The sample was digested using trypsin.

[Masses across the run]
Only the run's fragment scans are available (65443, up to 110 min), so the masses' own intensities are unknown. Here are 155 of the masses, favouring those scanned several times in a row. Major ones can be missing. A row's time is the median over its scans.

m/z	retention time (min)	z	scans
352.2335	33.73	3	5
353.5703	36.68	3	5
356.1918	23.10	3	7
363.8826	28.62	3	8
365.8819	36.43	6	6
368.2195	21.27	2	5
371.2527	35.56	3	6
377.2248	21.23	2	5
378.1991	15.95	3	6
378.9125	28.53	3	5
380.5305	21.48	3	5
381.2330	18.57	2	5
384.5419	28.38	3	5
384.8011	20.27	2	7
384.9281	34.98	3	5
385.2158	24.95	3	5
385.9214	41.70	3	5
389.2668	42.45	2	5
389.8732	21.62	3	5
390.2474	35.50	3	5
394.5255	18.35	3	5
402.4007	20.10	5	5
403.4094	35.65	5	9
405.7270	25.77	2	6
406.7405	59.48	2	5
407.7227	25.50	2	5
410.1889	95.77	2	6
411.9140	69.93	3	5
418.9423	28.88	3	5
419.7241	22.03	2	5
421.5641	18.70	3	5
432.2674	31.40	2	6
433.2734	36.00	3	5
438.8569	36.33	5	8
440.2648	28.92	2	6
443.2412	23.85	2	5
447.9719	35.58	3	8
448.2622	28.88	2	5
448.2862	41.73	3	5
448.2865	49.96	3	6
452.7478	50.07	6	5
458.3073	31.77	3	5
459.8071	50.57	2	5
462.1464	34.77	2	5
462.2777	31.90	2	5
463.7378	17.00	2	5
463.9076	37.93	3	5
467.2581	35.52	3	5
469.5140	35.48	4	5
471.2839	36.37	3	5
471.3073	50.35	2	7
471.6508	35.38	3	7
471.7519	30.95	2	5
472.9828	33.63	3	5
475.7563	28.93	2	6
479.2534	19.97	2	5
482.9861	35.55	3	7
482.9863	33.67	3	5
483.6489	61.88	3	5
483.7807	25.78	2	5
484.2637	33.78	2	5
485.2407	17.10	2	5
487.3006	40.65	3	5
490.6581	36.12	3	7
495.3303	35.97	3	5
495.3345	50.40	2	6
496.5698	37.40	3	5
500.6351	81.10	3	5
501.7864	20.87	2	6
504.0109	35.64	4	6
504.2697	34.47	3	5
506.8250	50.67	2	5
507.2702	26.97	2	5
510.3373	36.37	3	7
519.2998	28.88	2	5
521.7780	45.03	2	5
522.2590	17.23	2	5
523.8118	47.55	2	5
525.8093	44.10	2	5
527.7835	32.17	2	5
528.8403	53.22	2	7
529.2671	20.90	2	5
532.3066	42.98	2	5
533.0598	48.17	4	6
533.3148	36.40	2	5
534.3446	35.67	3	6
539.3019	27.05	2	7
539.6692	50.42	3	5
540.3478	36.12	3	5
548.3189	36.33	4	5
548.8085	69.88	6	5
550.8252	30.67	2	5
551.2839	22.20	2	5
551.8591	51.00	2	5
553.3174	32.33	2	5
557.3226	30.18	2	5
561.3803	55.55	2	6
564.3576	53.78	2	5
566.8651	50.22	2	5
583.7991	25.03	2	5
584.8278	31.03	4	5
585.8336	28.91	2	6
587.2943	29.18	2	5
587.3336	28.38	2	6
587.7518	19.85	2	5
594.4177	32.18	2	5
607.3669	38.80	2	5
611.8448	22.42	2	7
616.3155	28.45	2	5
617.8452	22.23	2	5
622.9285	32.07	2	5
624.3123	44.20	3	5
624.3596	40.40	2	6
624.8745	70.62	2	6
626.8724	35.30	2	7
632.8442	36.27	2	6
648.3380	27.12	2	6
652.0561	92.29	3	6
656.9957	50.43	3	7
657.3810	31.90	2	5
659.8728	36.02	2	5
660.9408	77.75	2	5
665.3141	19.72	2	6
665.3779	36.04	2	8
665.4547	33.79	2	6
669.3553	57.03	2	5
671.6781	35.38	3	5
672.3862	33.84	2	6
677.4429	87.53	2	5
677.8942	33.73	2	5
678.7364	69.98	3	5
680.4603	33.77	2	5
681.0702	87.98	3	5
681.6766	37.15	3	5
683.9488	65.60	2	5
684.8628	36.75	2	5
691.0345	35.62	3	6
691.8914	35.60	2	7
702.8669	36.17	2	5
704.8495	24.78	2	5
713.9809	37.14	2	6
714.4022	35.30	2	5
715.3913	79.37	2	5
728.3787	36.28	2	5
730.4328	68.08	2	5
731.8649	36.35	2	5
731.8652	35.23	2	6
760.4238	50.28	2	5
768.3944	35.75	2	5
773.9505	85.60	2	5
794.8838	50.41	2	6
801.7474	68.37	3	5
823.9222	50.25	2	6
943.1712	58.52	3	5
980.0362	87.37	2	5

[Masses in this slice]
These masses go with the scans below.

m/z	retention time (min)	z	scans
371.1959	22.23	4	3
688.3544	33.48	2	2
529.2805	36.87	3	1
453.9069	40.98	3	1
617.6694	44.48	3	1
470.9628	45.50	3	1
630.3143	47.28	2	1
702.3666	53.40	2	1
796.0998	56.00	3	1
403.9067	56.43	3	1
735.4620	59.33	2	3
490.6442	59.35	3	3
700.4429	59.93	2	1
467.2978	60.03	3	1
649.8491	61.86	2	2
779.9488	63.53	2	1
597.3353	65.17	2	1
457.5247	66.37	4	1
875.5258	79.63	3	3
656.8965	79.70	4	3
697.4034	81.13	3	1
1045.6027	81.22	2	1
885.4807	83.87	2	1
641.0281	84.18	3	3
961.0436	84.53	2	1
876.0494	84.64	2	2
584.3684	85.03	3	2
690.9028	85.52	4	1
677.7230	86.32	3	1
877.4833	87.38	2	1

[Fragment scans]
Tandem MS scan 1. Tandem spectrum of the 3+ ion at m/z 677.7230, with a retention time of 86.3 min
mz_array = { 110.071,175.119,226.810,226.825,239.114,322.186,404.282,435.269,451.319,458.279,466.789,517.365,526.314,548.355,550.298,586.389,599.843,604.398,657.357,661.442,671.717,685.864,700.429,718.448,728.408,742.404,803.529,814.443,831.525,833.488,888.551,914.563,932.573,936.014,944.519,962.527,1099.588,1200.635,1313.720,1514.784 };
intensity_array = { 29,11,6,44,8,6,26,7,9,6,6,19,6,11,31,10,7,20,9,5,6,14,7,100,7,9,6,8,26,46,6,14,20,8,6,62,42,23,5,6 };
Ion assignments: 175.119 (y_1), 322.186 (y_2), 435.269 (y_3), 548.355 (y_4), 661.442 (y_5), 833.488 (y_7), 962.527 (y_8), 1099.588 (y_9), 550.298 (y_9++), 1200.635 (y_10), 1514.784 (y_13), 814.443 (y_14++), 404.282 (b_1), 517.365 (b_2), 604.398 (b_3), 718.448 (b_4), 831.525 (b_5), 932.573 (b_6), 599.843 (b_8++), 657.357 (b_9++), 685.864 (b_10++), 742.404 (b_11++), 944.519 (y_8-H2O), 586.389 (b_3-H2O), 700.429 (b_4-H2O), 914.563 (b_6-H2O), 526.314 (b_7-H2O++), 803.529 (a_5), 671.717 (p-H2O+++), 239.114 (internal-TH), 110.071 (immonium H)
Rank 1: (tmtpro)-VLSNLTHEDGILLFR, 99%

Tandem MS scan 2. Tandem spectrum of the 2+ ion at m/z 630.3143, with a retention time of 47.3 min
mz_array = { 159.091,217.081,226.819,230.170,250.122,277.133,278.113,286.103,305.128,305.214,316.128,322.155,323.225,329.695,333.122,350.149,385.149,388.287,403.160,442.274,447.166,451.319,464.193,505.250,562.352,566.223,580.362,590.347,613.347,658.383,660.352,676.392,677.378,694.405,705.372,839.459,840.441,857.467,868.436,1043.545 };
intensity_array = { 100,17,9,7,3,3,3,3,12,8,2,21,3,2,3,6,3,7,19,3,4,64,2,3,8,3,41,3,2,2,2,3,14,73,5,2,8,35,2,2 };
Ion assignments: 451.319 (y_1), 580.362 (y_2), 694.405 (y_3), 857.467 (y_4), 1043.545 (y_5), 217.081 (b_2), 403.160 (b_3), 566.223 (b_4), 562.352 (y_2-H2O), 676.392 (y_3-H2O), 677.378 (y_3-NH3), 839.459 (y_4-H2O), 840.441 (y_4-NH3), 385.149 (b_3-H2O), 278.113 (internal-YN), 316.128 (internal-EW), 322.155 (internal-WY-CO), 350.149 (internal-WY), 464.193 (internal-WYN), 159.091 (immonium W), 305.214 (whole tag)
Rank 1: SEWYNEK(tmtpro), 99%

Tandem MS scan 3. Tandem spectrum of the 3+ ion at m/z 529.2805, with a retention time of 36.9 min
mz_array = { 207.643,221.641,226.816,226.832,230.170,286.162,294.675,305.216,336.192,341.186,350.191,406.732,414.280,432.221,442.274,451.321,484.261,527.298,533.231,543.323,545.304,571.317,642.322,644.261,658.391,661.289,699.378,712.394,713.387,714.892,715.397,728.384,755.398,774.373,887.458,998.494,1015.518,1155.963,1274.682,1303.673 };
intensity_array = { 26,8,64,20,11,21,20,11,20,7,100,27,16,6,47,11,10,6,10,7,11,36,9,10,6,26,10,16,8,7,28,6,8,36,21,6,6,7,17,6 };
Ion assignments: 533.231 (y_5), 661.289 (y_6), 774.373 (y_7), 887.458 (y_8), 1015.518 (y_9), 442.274 (b_1), 221.641 (b_1++), 571.317 (b_2), 286.162 (b_2++), 699.378 (b_3), 350.191 (b_3++), 406.732 (b_4++), 644.261 (y_6-NH3), 998.494 (y_9-NH3), 341.186 (b_3-H2O++), 414.280 (a_1), 543.323 (a_2), 305.216 (whole tag)
Rank 1: (tmtpro)-HEQLLQERN(deam)GG, 85% / other, 15%

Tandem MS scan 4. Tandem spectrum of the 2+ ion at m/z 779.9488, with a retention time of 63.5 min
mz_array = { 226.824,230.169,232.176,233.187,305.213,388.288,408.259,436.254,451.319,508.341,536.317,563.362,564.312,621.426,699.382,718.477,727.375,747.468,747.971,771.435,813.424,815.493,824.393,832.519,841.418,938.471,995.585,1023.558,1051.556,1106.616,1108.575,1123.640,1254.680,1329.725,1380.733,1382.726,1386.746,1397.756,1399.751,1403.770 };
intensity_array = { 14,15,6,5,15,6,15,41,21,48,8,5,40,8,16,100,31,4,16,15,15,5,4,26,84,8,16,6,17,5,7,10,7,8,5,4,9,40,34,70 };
Ion assignments: 451.319 (y_1), 508.341 (y_2), 621.426 (y_3), 718.477 (y_4), 832.519 (y_5), 995.585 (y_6), 1123.640 (y_7), 436.254 (b_1), 564.312 (b_2), 727.375 (b_3), 841.418 (b_4), 938.471 (b_5), 1051.556 (b_6), 1108.575 (b_7), 815.493 (y_5-NH3), 1106.616 (y_7-NH3), 824.393 (b_4-NH3), 408.259 (a_1), 536.317 (a_2), 699.382 (a_3), 813.424 (a_4), 1023.558 (a_6), 771.435 (p-NH3++), 305.213 (whole tag)
Rank 1: (tmtpro)-MQYNPLGK(tmtpro), 99%

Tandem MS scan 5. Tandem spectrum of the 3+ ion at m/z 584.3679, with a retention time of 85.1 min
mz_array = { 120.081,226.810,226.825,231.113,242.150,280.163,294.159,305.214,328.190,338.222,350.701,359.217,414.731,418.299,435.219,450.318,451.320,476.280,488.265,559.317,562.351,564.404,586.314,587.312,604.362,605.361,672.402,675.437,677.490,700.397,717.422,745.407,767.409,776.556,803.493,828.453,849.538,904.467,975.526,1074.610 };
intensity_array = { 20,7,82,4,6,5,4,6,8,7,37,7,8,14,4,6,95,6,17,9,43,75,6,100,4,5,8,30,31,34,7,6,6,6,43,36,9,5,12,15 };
Ion assignments: 451.320 (y_1), 564.404 (y_2), 677.490 (y_3), 849.538 (y_5), 418.299 (b_1), 562.351 (b_3), 675.437 (b_4), 803.493 (b_5), 1074.610 (b_8), 242.150 (internal-LQ), 305.214 (whole tag)
Rank 1: (tmtpro)-ISGLQVGDLLK(tmtpro), 99%

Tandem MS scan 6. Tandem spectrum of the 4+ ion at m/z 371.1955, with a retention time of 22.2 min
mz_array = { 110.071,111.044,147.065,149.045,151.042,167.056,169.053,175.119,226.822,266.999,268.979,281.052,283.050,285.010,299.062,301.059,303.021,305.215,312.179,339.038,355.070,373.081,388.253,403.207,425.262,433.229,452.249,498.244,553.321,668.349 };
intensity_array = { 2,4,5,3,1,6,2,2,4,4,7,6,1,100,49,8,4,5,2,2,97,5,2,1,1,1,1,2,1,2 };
Ion assignments: 175.119 (y_1), 312.179 (y_2), 425.262 (y_3), 553.321 (y_4), 668.349 (y_5), 403.207 (y_6++), 452.249 (b_1), 110.071 (immonium H), 305.215 (whole tag)
Rank 1: (tmtpro)-M(ox)PQHDQLHR, 90%

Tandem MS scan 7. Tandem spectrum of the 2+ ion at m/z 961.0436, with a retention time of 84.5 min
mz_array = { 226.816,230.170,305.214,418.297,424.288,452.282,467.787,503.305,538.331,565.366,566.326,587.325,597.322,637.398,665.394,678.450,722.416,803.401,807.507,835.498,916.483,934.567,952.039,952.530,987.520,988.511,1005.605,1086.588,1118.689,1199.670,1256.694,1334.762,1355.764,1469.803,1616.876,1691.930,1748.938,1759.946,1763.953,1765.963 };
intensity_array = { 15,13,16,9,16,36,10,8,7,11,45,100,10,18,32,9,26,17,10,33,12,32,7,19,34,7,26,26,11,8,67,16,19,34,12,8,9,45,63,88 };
Ion assignments: 587.325 (y_5), 803.401 (y_7), 916.483 (y_8), 987.520 (y_9), 1086.588 (y_10), 1199.670 (y_11), 1256.694 (y_12), 1355.764 (y_13), 1469.803 (y_14), 452.282 (b_1), 566.326 (b_2), 665.394 (b_3), 722.416 (b_4), 835.498 (b_5), 934.567 (b_6), 1005.605 (b_7), 1118.689 (b_8), 1334.762 (b_10), 424.288 (a_1), 538.331 (a_2), 637.398 (a_3), 807.507 (a_5), 952.039 (p-H2O++), 952.530 (p-NH3++), 305.214 (whole tag)
Rank 1: (tmtpro)-FNVGLVAITDVQNAR, 99%

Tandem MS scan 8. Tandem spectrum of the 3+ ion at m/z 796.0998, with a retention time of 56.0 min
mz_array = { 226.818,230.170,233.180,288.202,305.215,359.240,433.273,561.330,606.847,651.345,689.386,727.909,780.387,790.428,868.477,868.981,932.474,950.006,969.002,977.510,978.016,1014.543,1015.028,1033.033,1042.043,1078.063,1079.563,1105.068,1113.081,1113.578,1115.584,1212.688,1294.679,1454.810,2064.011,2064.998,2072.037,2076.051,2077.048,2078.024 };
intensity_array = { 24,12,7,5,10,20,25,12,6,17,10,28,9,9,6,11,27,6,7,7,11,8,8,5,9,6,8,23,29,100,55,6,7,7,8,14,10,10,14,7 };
Ion assignments: 288.202 (y_2), 359.240 (y_3), 651.345 (y_5), 780.387 (y_6), 1212.688 (y_7), 606.847 (y_7++), 1454.810 (y_9), 727.909 (y_9++), 977.510 (y_13++), 433.273 (b_1), 561.330 (b_2), 689.386 (b_3), 932.474 (b_5), 868.477 (b_9++), 950.006 (b_10++), 969.002 (y_13-NH3++), 790.428 (p-NH3+++), 305.215 (whole tag), 868.981 (b_9++ M+1), 978.016 (y_13++ M+1)
Rank 1: (tmtpro)-QQQQDLEK(tmtpro)EYEAIR, 99%

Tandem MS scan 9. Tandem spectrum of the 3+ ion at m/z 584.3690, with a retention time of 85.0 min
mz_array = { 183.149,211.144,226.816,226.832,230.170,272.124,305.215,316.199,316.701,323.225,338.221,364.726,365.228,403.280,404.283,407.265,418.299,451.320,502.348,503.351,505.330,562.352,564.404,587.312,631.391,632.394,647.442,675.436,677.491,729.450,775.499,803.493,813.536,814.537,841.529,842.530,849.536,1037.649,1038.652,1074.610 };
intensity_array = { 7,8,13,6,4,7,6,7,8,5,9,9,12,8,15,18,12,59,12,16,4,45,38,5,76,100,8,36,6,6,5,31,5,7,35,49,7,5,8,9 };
The same precursor as scan 5 and at about the same time. Shared peaks include that scan's b_3, b_4, b_5, b_8, y_1, y_2, y_3 and y_5.
Ion assignments: 451.320 (y_1), 564.404 (y_2), 677.491 (y_3), 849.536 (y_5), 418.299 (b_1), 505.330 (b_2), 562.352 (b_3), 675.436 (b_4), 803.493 (b_5), 1074.610 (b_8), 647.442 (a_4), 775.499 (a_5), 272.124 (internal-VGD), 305.215 (whole tag)
Rank 1: (tmtpro)-ISGLQVGDLLK(tmtpro), 99%

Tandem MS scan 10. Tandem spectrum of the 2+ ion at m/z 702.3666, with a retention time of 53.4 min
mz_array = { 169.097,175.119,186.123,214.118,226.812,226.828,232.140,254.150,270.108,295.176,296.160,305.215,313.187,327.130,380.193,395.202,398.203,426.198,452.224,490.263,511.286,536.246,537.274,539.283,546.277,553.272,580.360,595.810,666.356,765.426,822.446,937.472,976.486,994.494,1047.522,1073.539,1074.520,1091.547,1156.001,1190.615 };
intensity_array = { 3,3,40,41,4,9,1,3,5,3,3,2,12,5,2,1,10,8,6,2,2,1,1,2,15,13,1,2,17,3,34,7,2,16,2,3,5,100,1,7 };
Ion assignments: 175.119 (y_1), 232.140 (y_2), 395.202 (y_3), 452.224 (y_4), 553.272 (y_5), 666.356 (y_6), 765.426 (y_7), 822.446 (y_8), 937.472 (y_9), 994.494 (y_10), 1091.547 (y_11), 546.277 (y_11++), 1190.615 (y_12), 595.810 (y_12++), 214.118 (b_2), 313.187 (b_3), 536.246 (y_5-NH3), 976.486 (y_10-H2O), 1073.539 (y_11-H2O), 1074.520 (y_11-NH3), 537.274 (y_11-H2O++), 295.176 (b_3-H2O), 296.160 (b_3-NH3), 186.123 (a_2), 254.150 (internal-VPG), 270.108 (internal-PGD), 327.130 (internal-PGDG), 426.198 (internal-PGDGV), 539.283 (internal-PGDGVI)
Rank 1: NVVPGDGVITGYGR, 99%

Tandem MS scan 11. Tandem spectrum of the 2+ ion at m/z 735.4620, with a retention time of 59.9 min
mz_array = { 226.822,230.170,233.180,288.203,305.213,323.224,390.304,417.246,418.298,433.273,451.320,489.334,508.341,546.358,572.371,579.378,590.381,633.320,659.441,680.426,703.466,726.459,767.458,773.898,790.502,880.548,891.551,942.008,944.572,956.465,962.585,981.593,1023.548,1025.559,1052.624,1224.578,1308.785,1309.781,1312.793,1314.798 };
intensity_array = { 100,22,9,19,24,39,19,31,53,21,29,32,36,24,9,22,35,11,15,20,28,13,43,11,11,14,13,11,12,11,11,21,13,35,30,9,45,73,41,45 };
Ion assignments: 451.320 (y_1), 508.341 (y_2), 579.378 (y_3), 680.426 (y_4), 767.458 (y_5), 880.548 (y_6), 981.593 (y_7), 1052.624 (y_8), 418.298 (b_1), 489.334 (b_2), 590.381 (b_3), 703.466 (b_4), 790.502 (b_5), 891.551 (b_6), 962.585 (b_7), 572.371 (b_3-H2O), 944.572 (b_7-H2O), 390.304 (a_1), 726.459 (p-H2O++), 305.213 (whole tag)
Rank 1: (tmtpro)-LATISTAGK(tmtpro), 99%

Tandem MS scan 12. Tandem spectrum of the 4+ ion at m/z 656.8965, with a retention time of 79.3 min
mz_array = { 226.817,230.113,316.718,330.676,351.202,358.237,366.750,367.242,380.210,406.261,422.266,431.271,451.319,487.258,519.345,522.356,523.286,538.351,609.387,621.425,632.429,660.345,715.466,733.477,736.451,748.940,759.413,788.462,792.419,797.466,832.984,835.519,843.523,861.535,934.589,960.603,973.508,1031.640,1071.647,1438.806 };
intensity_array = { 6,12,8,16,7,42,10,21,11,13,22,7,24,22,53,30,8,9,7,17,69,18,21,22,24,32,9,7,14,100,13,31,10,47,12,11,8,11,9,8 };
Ion assignments: 451.319 (y_1), 522.356 (y_2), 621.425 (y_3), 736.451 (y_4), 835.519 (y_5), 934.589 (y_6), 1071.647 (y_7), 748.940 (y_12++), 797.466 (y_13++), 832.984 (y_14++), 406.261 (b_1), 519.345 (b_2), 632.429 (b_3), 733.477 (b_4), 861.535 (b_5), 960.603 (b_6), 1031.640 (b_7), 788.462 (y_13-H2O++), 715.466 (b_4-H2O), 843.523 (b_5-H2O), 230.113 (internal-TQ), 351.202 (internal-PPGV), 523.286 (internal-PPGVTA)
Rank 1: (tmtpro)-TLLTQVAPPGVTAHVVDVAK(tmtpro), 99%

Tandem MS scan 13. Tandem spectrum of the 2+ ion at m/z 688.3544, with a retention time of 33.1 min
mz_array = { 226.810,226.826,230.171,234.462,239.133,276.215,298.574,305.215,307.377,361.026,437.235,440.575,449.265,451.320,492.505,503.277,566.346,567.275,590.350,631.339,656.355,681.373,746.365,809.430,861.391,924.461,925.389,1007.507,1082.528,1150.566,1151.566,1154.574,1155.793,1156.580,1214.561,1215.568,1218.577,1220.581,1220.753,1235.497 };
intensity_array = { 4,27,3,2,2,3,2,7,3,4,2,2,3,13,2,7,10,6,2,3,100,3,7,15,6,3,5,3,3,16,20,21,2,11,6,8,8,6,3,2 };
Ion assignments: 451.320 (y_1), 566.346 (y_2), 681.373 (y_3), 809.430 (y_5), 924.461 (y_6), 567.275 (b_2), 925.389 (b_6), 503.277 (b_2-CH4SO), 631.339 (b_4-CH4SO), 746.365 (b_5-CH4SO), 861.391 (b_6-CH4SO), 656.355 (p-CH4SO++), 305.215 (whole tag)
Rank 1: (tmtpro)-M(ox)DGADDK(tmtpro), 99%

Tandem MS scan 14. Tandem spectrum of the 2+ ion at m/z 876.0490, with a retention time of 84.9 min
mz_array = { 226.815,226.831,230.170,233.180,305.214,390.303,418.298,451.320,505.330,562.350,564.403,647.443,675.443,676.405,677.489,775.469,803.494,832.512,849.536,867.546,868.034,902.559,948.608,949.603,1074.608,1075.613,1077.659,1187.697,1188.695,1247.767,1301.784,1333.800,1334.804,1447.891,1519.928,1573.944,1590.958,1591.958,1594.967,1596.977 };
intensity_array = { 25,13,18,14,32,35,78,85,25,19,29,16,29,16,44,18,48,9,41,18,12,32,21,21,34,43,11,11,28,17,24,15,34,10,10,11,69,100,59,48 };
Same neutral mass as scan 5, in a different charge state and at about the same time. The peaks in common include scan 5's b_1, b_3, b_5, b_8, y_1, y_2, y_3 and y_5.
Ion assignments: 451.320 (y_1), 564.403 (y_2), 677.489 (y_3), 849.536 (y_5), 948.608 (y_6), 1333.800 (y_10), 418.298 (b_1), 505.330 (b_2), 562.350 (b_3), 803.494 (b_5), 902.559 (b_6), 1074.608 (b_8), 1187.697 (b_9), 832.512 (y_5-NH3), 390.303 (a_1), 305.214 (whole tag), 949.603 (y_6 M+1), 1075.613 (b_8 M+1)
Rank 1: (tmtpro)-ISGLQVGDLLK(tmtpro), 99%

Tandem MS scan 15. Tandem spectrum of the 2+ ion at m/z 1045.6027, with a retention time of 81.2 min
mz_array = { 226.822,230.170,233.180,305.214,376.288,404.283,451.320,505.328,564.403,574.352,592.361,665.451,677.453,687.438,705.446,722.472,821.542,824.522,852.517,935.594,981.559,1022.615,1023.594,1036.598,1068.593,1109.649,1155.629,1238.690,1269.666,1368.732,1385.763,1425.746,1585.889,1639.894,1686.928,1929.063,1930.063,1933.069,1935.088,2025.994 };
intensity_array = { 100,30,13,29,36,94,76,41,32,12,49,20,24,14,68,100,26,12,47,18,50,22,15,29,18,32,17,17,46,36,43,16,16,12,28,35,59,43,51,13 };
Ion assignments: 451.320 (y_1), 564.403 (y_2), 665.451 (y_3), 722.472 (y_4), 821.542 (y_5), 935.594 (y_6), 1022.615 (y_7), 1109.649 (y_8), 1238.690 (y_9), 1385.763 (y_10), 1585.889 (y_12), 1686.928 (y_13), 404.283 (b_1), 505.328 (b_2), 592.361 (b_3), 705.446 (b_4), 852.517 (b_5), 981.559 (b_6), 1068.593 (b_7), 1155.629 (b_8), 1269.666 (b_9), 1368.732 (b_10), 1425.746 (b_11), 1639.894 (b_13), 574.352 (b_3-H2O), 687.438 (b_4-H2O), 376.288 (a_1), 677.453 (a_4), 824.522 (a_5), 1036.598 (p-H2O++), 305.214 (whole tag)
Rank 1: (tmtpro)-VTSIFESSNVGTLK(tmtpro), 99%

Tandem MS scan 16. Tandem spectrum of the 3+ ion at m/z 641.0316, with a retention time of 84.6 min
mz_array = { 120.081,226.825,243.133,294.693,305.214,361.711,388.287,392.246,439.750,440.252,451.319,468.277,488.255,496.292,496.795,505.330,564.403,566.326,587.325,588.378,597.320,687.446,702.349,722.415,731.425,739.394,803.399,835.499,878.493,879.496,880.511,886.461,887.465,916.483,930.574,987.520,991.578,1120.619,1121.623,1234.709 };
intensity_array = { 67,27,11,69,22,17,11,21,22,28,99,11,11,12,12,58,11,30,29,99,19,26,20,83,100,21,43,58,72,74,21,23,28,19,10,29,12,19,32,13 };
The same neutral mass as scan 7, in a different charge state and at about the same time. The peaks in common include that scan's b_2, b_4, b_5, y_5, y_7, y_8 and y_9.
Ion assignments: 488.255 (y_4), 587.325 (y_5), 702.349 (y_6), 803.399 (y_7), 916.483 (y_8), 987.520 (y_9), 566.326 (b_2), 722.415 (b_4), 835.499 (b_5), 120.081 (immonium F), 305.214 (whole tag)
Rank 1: (tmtpro)-FNVGLVAITDVQNAR, 99%
Likely interfering peptide: (tmtpro)-SLPEFIELVHK(tmtpro), 3+, precursor 640.72. Ions: 451.319 (y_1), 505.330 (b_2), 588.378 (y_2), 687.446 (y_3), 731.425 (b_4), 878.493 (b_5), 991.578 (b_6), 1120.619 (b_7)

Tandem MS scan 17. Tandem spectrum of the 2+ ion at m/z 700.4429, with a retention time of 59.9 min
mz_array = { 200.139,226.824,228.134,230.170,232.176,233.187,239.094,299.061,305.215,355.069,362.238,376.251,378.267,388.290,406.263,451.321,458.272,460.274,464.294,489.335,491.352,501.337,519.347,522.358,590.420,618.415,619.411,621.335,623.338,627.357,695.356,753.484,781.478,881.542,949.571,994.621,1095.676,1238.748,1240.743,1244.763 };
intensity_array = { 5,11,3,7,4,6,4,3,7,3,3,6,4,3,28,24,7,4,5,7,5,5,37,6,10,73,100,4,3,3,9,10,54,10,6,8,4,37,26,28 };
Ion assignments: 451.321 (y_1), 522.358 (y_2), 619.411 (y_3), 881.542 (y_5), 994.621 (y_6), 406.263 (b_1), 519.347 (b_2), 618.415 (b_3), 781.478 (b_4), 949.571 (b_6), 501.337 (b_2-H2O), 378.267 (a_1), 491.352 (a_2), 590.420 (a_3), 753.484 (a_4), 305.215 (whole tag)
Rank 1: (tmtpro)-TLVYPAK(tmtpro), 99%

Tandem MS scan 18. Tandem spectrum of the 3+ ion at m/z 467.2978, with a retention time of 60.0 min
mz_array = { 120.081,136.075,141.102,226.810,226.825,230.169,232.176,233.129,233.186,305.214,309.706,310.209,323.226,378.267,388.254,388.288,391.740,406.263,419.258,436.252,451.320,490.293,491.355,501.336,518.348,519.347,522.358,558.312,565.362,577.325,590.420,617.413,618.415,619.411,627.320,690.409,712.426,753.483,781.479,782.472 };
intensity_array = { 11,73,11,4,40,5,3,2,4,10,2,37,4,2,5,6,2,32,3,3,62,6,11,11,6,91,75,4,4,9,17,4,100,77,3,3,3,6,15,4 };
The same neutral mass as scan 17, at another charge and at about the same time. The peaks in common include scan 17's b_1, b_2, b_3, b_4, y_1, y_2 and y_3.
Ion assignments: 451.320 (y_1), 522.358 (y_2), 619.411 (y_3), 310.209 (y_3++), 782.472 (y_4), 391.740 (y_4++), 406.263 (b_1), 519.347 (b_2), 618.415 (b_3), 781.479 (b_4), 501.336 (b_2-H2O), 378.267 (a_1), 491.355 (a_2), 590.420 (a_3), 753.483 (a_4), 136.075 (immonium Y), 305.214 (whole tag)
Rank 1: (tmtpro)-TLVYPAK(tmtpro), 99%

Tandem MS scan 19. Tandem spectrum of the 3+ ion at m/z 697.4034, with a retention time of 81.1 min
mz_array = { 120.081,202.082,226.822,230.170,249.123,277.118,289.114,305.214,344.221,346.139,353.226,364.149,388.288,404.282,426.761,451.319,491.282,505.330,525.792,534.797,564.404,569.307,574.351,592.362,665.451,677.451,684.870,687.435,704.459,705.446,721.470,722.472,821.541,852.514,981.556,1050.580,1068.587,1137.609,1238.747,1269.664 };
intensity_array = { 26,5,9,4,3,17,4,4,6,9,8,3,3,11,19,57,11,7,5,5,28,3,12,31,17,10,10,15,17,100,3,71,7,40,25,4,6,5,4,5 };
The same neutral mass as scan 15, in a different charge state and at about the same time. Recurring here: scan 15's b_6, b_7, b_9, y_1, y_2, y_3, y_4 and y_5.
Ion assignments: 451.319 (y_1), 564.404 (y_2), 665.451 (y_3), 722.472 (y_4), 821.541 (y_5), 404.282 (b_1), 505.330 (b_2), 592.362 (b_3), 705.446 (b_4), 852.514 (b_5), 981.556 (b_6), 1068.587 (b_7), 1269.664 (b_9), 704.459 (y_4-H2O), 353.226 (y_4-NH3++), 684.870 (y_10-NH3++), 574.351 (b_3-H2O), 687.435 (b_4-H2O), 1050.580 (b_7-H2O), 1137.609 (b_8-H2O), 677.451 (a_4), 202.082 (internal-SN), 249.123 (internal-FE-CO), 277.118 (internal-FE), 289.114 (internal-SSN), 346.139 (internal-FES-H2O), 364.149 (internal-FES), 120.081 (immonium F), 305.214 (whole tag)
Rank 1: (tmtpro)-VTSIFESSNVGTLK(tmtpro), 99%

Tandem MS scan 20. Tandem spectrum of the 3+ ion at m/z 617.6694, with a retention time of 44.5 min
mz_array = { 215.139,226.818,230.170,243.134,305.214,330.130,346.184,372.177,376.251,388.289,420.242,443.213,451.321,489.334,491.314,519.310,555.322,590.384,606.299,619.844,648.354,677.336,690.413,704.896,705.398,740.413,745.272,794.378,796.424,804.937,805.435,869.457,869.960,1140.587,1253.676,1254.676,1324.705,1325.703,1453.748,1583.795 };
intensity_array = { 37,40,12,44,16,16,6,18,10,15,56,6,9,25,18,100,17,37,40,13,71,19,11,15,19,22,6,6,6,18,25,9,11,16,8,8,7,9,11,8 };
Ion assignments: 346.184 (y_3), 606.299 (y_5), 677.336 (y_6), 555.322 (y_7++), 619.844 (y_8++), 648.354 (y_9++), 704.896 (y_10++), 740.413 (y_11++), 804.937 (y_12++), 869.457 (y_13++), 243.134 (b_2), 372.177 (b_3), 443.213 (b_4), 796.424 (y_12-NH3++), 215.139 (a_2), 330.130 (internal-EEA), 690.413 (internal-GEK(tmtpro)A), 305.214 (whole tag), 705.398 (y_10++ M+1), 805.435 (y_12++ M+1), 869.960 (y_13++ M+1)
Rank 1: IEEALGEK(tmtpro)APYNGR, 99%

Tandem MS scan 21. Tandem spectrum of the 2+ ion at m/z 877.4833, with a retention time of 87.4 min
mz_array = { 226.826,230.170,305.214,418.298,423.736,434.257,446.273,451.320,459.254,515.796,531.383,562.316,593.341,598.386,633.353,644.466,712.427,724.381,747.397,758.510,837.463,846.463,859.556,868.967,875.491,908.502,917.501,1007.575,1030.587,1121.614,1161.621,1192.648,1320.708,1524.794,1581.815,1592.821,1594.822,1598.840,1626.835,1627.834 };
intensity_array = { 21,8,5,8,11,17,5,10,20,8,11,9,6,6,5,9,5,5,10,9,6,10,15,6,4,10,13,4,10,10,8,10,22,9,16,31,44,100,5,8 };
Ion assignments: 446.273 (y_4), 593.341 (y_5), 724.381 (y_6), 837.463 (y_7), 908.502 (y_8), 1007.575 (y_9), 1121.614 (y_10), 1192.648 (y_11), 1320.708 (y_12), 434.257 (b_1), 562.316 (b_2), 633.353 (b_3), 747.397 (b_4), 846.463 (b_5), 917.501 (b_6), 1030.587 (b_7), 1161.621 (b_8), 868.967 (p-NH3++), 305.214 (whole tag)
Rank 1: (tmtpro)-EQANVALMFLTGR, 99%

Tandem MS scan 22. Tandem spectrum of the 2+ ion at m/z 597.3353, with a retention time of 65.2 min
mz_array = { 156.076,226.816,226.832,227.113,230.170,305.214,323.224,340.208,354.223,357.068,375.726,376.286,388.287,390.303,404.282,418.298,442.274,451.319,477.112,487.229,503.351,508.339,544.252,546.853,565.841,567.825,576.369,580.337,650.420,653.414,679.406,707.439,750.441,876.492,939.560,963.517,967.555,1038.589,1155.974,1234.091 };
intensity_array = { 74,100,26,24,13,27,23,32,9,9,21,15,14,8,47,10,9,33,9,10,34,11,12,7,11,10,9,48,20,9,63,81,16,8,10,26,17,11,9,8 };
Ion assignments: 156.076 (y_1), 227.113 (y_2), 487.229 (y_4), 544.252 (y_5), 404.282 (b_1), 503.351 (b_2), 650.420 (b_3), 707.439 (b_4), 967.555 (b_6), 1038.589 (b_7), 376.286 (a_1), 939.560 (a_6), 305.214 (whole tag)
Rank 1: (tmtpro)-VVFGPYAH, 99%

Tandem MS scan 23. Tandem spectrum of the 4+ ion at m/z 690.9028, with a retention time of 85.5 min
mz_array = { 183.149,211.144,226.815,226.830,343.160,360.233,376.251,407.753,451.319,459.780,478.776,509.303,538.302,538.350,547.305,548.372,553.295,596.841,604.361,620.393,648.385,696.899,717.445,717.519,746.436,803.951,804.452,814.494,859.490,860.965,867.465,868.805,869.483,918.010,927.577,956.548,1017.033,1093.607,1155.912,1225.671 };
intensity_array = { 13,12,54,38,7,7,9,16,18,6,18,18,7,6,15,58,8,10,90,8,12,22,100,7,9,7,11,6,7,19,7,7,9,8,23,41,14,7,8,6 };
Ion assignments: 451.319 (y_1), 548.372 (y_2), 859.490 (y_5), 956.548 (y_6), 478.776 (y_6++), 1093.607 (y_7), 547.305 (y_7++), 596.841 (y_8++), 696.899 (y_10++), 746.436 (y_11++), 803.951 (y_12++), 860.965 (y_13++), 376.251 (b_1), 604.361 (b_3), 717.445 (b_4), 814.494 (b_5), 927.577 (b_6), 538.302 (y_7-H2O++), 183.149 (internal-IP-CO), 211.144 (internal-IP), 343.160 (internal-LND), 553.295 (internal-PLLND), 804.452 (y_12++ M+1)
Rank 1: (tmtpro)-ALDIPLLNDVSIVHPSSHPK(tmtpro), 99%

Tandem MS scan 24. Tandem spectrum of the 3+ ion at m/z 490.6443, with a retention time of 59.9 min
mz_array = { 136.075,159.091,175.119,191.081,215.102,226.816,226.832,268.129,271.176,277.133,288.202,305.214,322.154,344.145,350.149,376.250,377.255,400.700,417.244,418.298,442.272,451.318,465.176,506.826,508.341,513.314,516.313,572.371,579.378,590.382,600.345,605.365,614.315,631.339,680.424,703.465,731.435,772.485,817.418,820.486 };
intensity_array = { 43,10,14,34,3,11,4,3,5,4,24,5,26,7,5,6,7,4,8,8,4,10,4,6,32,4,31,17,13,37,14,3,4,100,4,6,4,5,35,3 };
The same neutral mass as scan 11, in a different charge state and at about the same time. The peaks in common include scan 11's b_1, b_3, b_4, y_1, y_2, y_3 and y_4.
Ion assignments: 451.318 (y_1), 508.341 (y_2), 579.378 (y_3), 680.424 (y_4), 418.298 (b_1), 590.382 (b_3), 703.465 (b_4), 572.371 (b_3-H2O), 772.485 (b_5-H2O), 305.214 (whole tag)
Rank 1: (tmtpro)-LATISTAGK(tmtpro), 99%

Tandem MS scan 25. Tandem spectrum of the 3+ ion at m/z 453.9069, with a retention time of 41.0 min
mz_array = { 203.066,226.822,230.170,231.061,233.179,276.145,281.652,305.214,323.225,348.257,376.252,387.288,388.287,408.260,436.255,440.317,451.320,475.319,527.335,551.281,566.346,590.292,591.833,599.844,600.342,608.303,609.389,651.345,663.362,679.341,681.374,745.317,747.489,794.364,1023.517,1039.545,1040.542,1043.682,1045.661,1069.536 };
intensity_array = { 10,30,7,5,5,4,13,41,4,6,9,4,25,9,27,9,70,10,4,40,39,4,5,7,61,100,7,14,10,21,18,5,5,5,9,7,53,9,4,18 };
Relative to scan 13, this peptide measures about 16.00 Da lighter. The peaks in common include that scan's y_1, y_2 and y_3. Moved by the same mass: scan 13's b_2 to 551.281.
Ion assignments: 451.320 (y_1), 566.346 (y_2), 681.374 (y_3), 436.255 (b_1), 551.281 (b_2), 608.303 (b_3), 679.341 (b_4), 794.364 (b_5), 663.362 (y_3-H2O), 590.292 (b_3-H2O), 408.260 (a_1), 651.345 (a_4), 203.066 (internal-DD-CO), 231.061 (internal-DD), 305.214 (whole tag)
Rank 1: (tmtpro)-MDGADDK(tmtpro), 99%

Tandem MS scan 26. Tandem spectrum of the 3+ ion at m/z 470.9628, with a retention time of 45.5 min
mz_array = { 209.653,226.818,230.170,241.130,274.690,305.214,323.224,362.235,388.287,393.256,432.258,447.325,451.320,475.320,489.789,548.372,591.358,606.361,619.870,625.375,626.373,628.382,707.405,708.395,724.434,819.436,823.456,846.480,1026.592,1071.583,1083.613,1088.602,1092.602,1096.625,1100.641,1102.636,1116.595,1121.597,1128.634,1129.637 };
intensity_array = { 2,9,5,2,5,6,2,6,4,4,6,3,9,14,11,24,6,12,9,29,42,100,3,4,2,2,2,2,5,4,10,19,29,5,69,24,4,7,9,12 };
Ion assignments: 451.320 (y_1), 548.372 (y_2), 274.690 (y_2++), 362.235 (b_1), 475.320 (b_2), 606.361 (b_3), 707.405 (b_4), 432.258 (b_5++), 846.480 (b_5-NH3), 447.325 (a_2), 305.214 (whole tag)
Rank 1: (tmtpro)-GLMTRPK(tmtpro), 99%

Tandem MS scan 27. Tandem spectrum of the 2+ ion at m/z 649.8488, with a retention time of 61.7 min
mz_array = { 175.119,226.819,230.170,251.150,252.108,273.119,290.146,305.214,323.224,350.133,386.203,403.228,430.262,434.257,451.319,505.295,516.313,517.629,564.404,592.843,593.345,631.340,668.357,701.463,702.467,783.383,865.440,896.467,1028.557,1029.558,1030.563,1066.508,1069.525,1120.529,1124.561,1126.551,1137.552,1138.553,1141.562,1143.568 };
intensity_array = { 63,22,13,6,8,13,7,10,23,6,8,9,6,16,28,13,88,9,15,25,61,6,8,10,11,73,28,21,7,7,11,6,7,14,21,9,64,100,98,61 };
Ion assignments: 175.119 (y_1), 290.146 (y_2), 403.228 (y_3), 516.313 (y_4), 631.340 (y_5), 865.440 (y_7), 434.257 (b_1), 505.295 (b_2), 668.357 (b_3), 783.383 (b_4), 896.467 (b_5), 273.119 (y_2-NH3), 386.203 (y_3-NH3), 350.133 (internal-AYD), 305.214 (whole tag)
Rank 1: (tmtpro)-EAYDILDR, 99%

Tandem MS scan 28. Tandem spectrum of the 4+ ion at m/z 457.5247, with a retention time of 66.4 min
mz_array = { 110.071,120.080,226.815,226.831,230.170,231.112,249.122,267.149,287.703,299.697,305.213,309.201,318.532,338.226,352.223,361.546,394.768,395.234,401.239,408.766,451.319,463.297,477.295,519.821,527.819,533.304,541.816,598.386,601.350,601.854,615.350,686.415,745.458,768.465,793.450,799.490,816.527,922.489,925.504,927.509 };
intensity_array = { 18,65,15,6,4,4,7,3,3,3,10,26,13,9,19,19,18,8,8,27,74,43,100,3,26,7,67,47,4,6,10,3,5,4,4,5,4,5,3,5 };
Ion assignments: 451.319 (y_1), 598.386 (y_2), 299.697 (y_2++), 745.458 (y_3), 287.703 (b_2++), 352.223 (b_3++), 816.527 (b_4), 408.766 (b_4++), 477.295 (b_5++), 318.532 (b_5+++), 541.816 (b_6++), 361.546 (b_6+++), 615.350 (b_7++), 686.415 (b_3-NH3), 799.490 (b_4-NH3), 533.304 (b_6-NH3++), 110.071 (immonium H), 120.080 (immonium F), 305.213 (whole tag)
Rank 1: (tmtpro)-IREIHEFFK(tmtpro), 99%

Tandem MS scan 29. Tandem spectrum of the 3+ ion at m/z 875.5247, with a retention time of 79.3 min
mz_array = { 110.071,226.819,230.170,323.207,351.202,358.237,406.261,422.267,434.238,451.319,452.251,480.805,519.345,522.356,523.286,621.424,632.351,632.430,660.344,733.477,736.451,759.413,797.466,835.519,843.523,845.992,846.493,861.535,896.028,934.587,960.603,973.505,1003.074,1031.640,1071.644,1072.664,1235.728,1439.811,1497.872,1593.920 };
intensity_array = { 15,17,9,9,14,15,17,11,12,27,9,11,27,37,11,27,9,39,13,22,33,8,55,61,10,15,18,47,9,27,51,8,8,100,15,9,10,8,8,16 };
The same neutral mass as scan 12, in a different charge state and at about the same time. Recurring here: scan 12's y_1, y_2, y_3, y_4, y_5, y_6, y_7 and y_13++.
Ion assignments: 451.319 (y_1), 522.356 (y_2), 621.424 (y_3), 736.451 (y_4), 835.519 (y_5), 934.587 (y_6), 1071.644 (y_7), 1593.920 (y_13), 797.466 (y_13++), 406.261 (b_1), 519.345 (b_2), 632.430 (b_3), 733.477 (b_4), 861.535 (b_5), 960.603 (b_6), 1031.640 (b_7), 845.992 (b_14++), 843.523 (b_5-H2O), 351.202 (internal-PPGV), 452.251 (internal-PPGVT), 523.286 (internal-PPGVTA), 110.071 (immonium H), 846.493 (b_14++ M+1)
Rank 1: (tmtpro)-TLLTQVAPPGVTAHVVDVAK(tmtpro), 99%

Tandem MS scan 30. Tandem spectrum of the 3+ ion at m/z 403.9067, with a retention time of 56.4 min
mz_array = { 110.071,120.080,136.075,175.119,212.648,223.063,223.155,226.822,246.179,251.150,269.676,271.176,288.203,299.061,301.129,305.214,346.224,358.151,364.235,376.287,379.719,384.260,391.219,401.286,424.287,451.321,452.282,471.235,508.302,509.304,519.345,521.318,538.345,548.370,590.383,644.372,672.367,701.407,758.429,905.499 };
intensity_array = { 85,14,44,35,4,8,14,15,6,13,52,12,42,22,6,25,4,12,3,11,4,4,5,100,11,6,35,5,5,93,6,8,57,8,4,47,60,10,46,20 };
Ion assignments: 175.119 (y_1), 288.203 (y_2), 401.286 (y_3), 538.345 (y_4), 269.676 (y_4++), 701.407 (y_5), 758.429 (y_6), 379.719 (y_6++), 452.282 (b_1), 509.304 (b_2), 672.367 (b_3), 271.176 (y_2-NH3), 384.260 (y_3-NH3), 521.318 (y_4-NH3), 424.287 (a_1), 644.372 (a_3), 223.155 (internal-HI-CO), 251.150 (internal-HI), 301.129 (internal-YH), 358.151 (internal-GYH), 364.235 (internal-HII), 471.235 (internal-GYHI), 110.071 (immonium H), 120.080 (immonium F), 136.075 (immonium Y), 305.214 (whole tag)
Rank 1: (tmtpro)-FGYHIIR, 99%

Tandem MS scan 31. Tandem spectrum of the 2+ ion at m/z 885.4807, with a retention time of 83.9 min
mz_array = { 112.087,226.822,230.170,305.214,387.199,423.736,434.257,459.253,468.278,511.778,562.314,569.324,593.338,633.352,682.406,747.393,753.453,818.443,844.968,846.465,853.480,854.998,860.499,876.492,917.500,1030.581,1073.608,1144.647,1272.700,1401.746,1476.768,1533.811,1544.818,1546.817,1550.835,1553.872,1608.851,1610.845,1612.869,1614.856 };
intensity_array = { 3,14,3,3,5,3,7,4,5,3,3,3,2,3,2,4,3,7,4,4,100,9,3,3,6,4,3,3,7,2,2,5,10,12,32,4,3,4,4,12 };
Relative to scan 21, the neutral mass is about 15.99 Da heavier. Shared peaks include that scan's b_1, b_2, b_3, b_4, b_5, b_6, b_7 and y_5.
Ion assignments: 593.338 (y_5), 434.257 (b_1), 562.314 (b_2), 633.352 (b_3), 747.393 (b_4), 846.465 (b_5), 917.500 (b_6), 1030.581 (b_7), 860.499 (y_8-CH4SO), 1073.608 (y_10-CH4SO), 1144.647 (y_11-CH4SO), 1272.700 (y_12-CH4SO), 853.480 (p-CH4SO++), 112.087 (immonium R-NH3), 305.214 (whole tag)
Rank 1: (tmtpro)-EQANVALM(ox)FLTGR, 90%

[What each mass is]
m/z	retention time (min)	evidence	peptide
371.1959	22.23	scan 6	(tmtpro)-M(ox)PQHDQLHR
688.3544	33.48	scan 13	(tmtpro)-M(ox)DGADDK(tmtpro)
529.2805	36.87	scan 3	(tmtpro)-HEQLLQERN(deam)GG
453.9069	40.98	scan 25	(tmtpro)-MDGADDK(tmtpro)
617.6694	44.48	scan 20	IEEALGEK(tmtpro)APYNGR
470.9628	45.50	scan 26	(tmtpro)-GLMTRPK(tmtpro)
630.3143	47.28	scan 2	SEWYNEK(tmtpro)
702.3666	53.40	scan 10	NVVPGDGVITGYGR
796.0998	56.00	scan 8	(tmtpro)-QQQQDLEK(tmtpro)EYEAIR
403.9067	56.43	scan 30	(tmtpro)-FGYHIIR
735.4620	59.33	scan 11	(tmtpro)-LATISTAGK(tmtpro)
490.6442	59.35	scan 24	(tmtpro)-LATISTAGK(tmtpro)
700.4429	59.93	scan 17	(tmtpro)-TLVYPAK(tmtpro)
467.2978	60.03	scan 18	(tmtpro)-TLVYPAK(tmtpro)
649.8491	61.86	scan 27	(tmtpro)-EAYDILDR
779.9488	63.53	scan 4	(tmtpro)-MQYNPLGK(tmtpro)
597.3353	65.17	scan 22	(tmtpro)-VVFGPYAH
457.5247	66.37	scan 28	(tmtpro)-IREIHEFFK(tmtpro)
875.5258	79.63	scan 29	(tmtpro)-TLLTQVAPPGVTAHVVDVAK(tmtpro)
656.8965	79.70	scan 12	(tmtpro)-TLLTQVAPPGVTAHVVDVAK(tmtpro)
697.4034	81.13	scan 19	(tmtpro)-VTSIFESSNVGTLK(tmtpro)
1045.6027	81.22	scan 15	(tmtpro)-VTSIFESSNVGTLK(tmtpro)
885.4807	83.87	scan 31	(tmtpro)-EQANVALM(ox)FLTGR
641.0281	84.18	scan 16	(tmtpro)-FNVGLVAITDVQNAR
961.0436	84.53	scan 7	(tmtpro)-FNVGLVAITDVQNAR
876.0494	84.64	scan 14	(tmtpro)-ISGLQVGDLLK(tmtpro)
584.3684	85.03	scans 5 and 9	(tmtpro)-ISGLQVGDLLK(tmtpro)
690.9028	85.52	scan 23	(tmtpro)-ALDIPLLNDVSIVHPSSHPK(tmtpro)
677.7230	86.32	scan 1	(tmtpro)-VLSNLTHEDGILLFR
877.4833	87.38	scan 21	(tmtpro)-EQANVALMFLTGR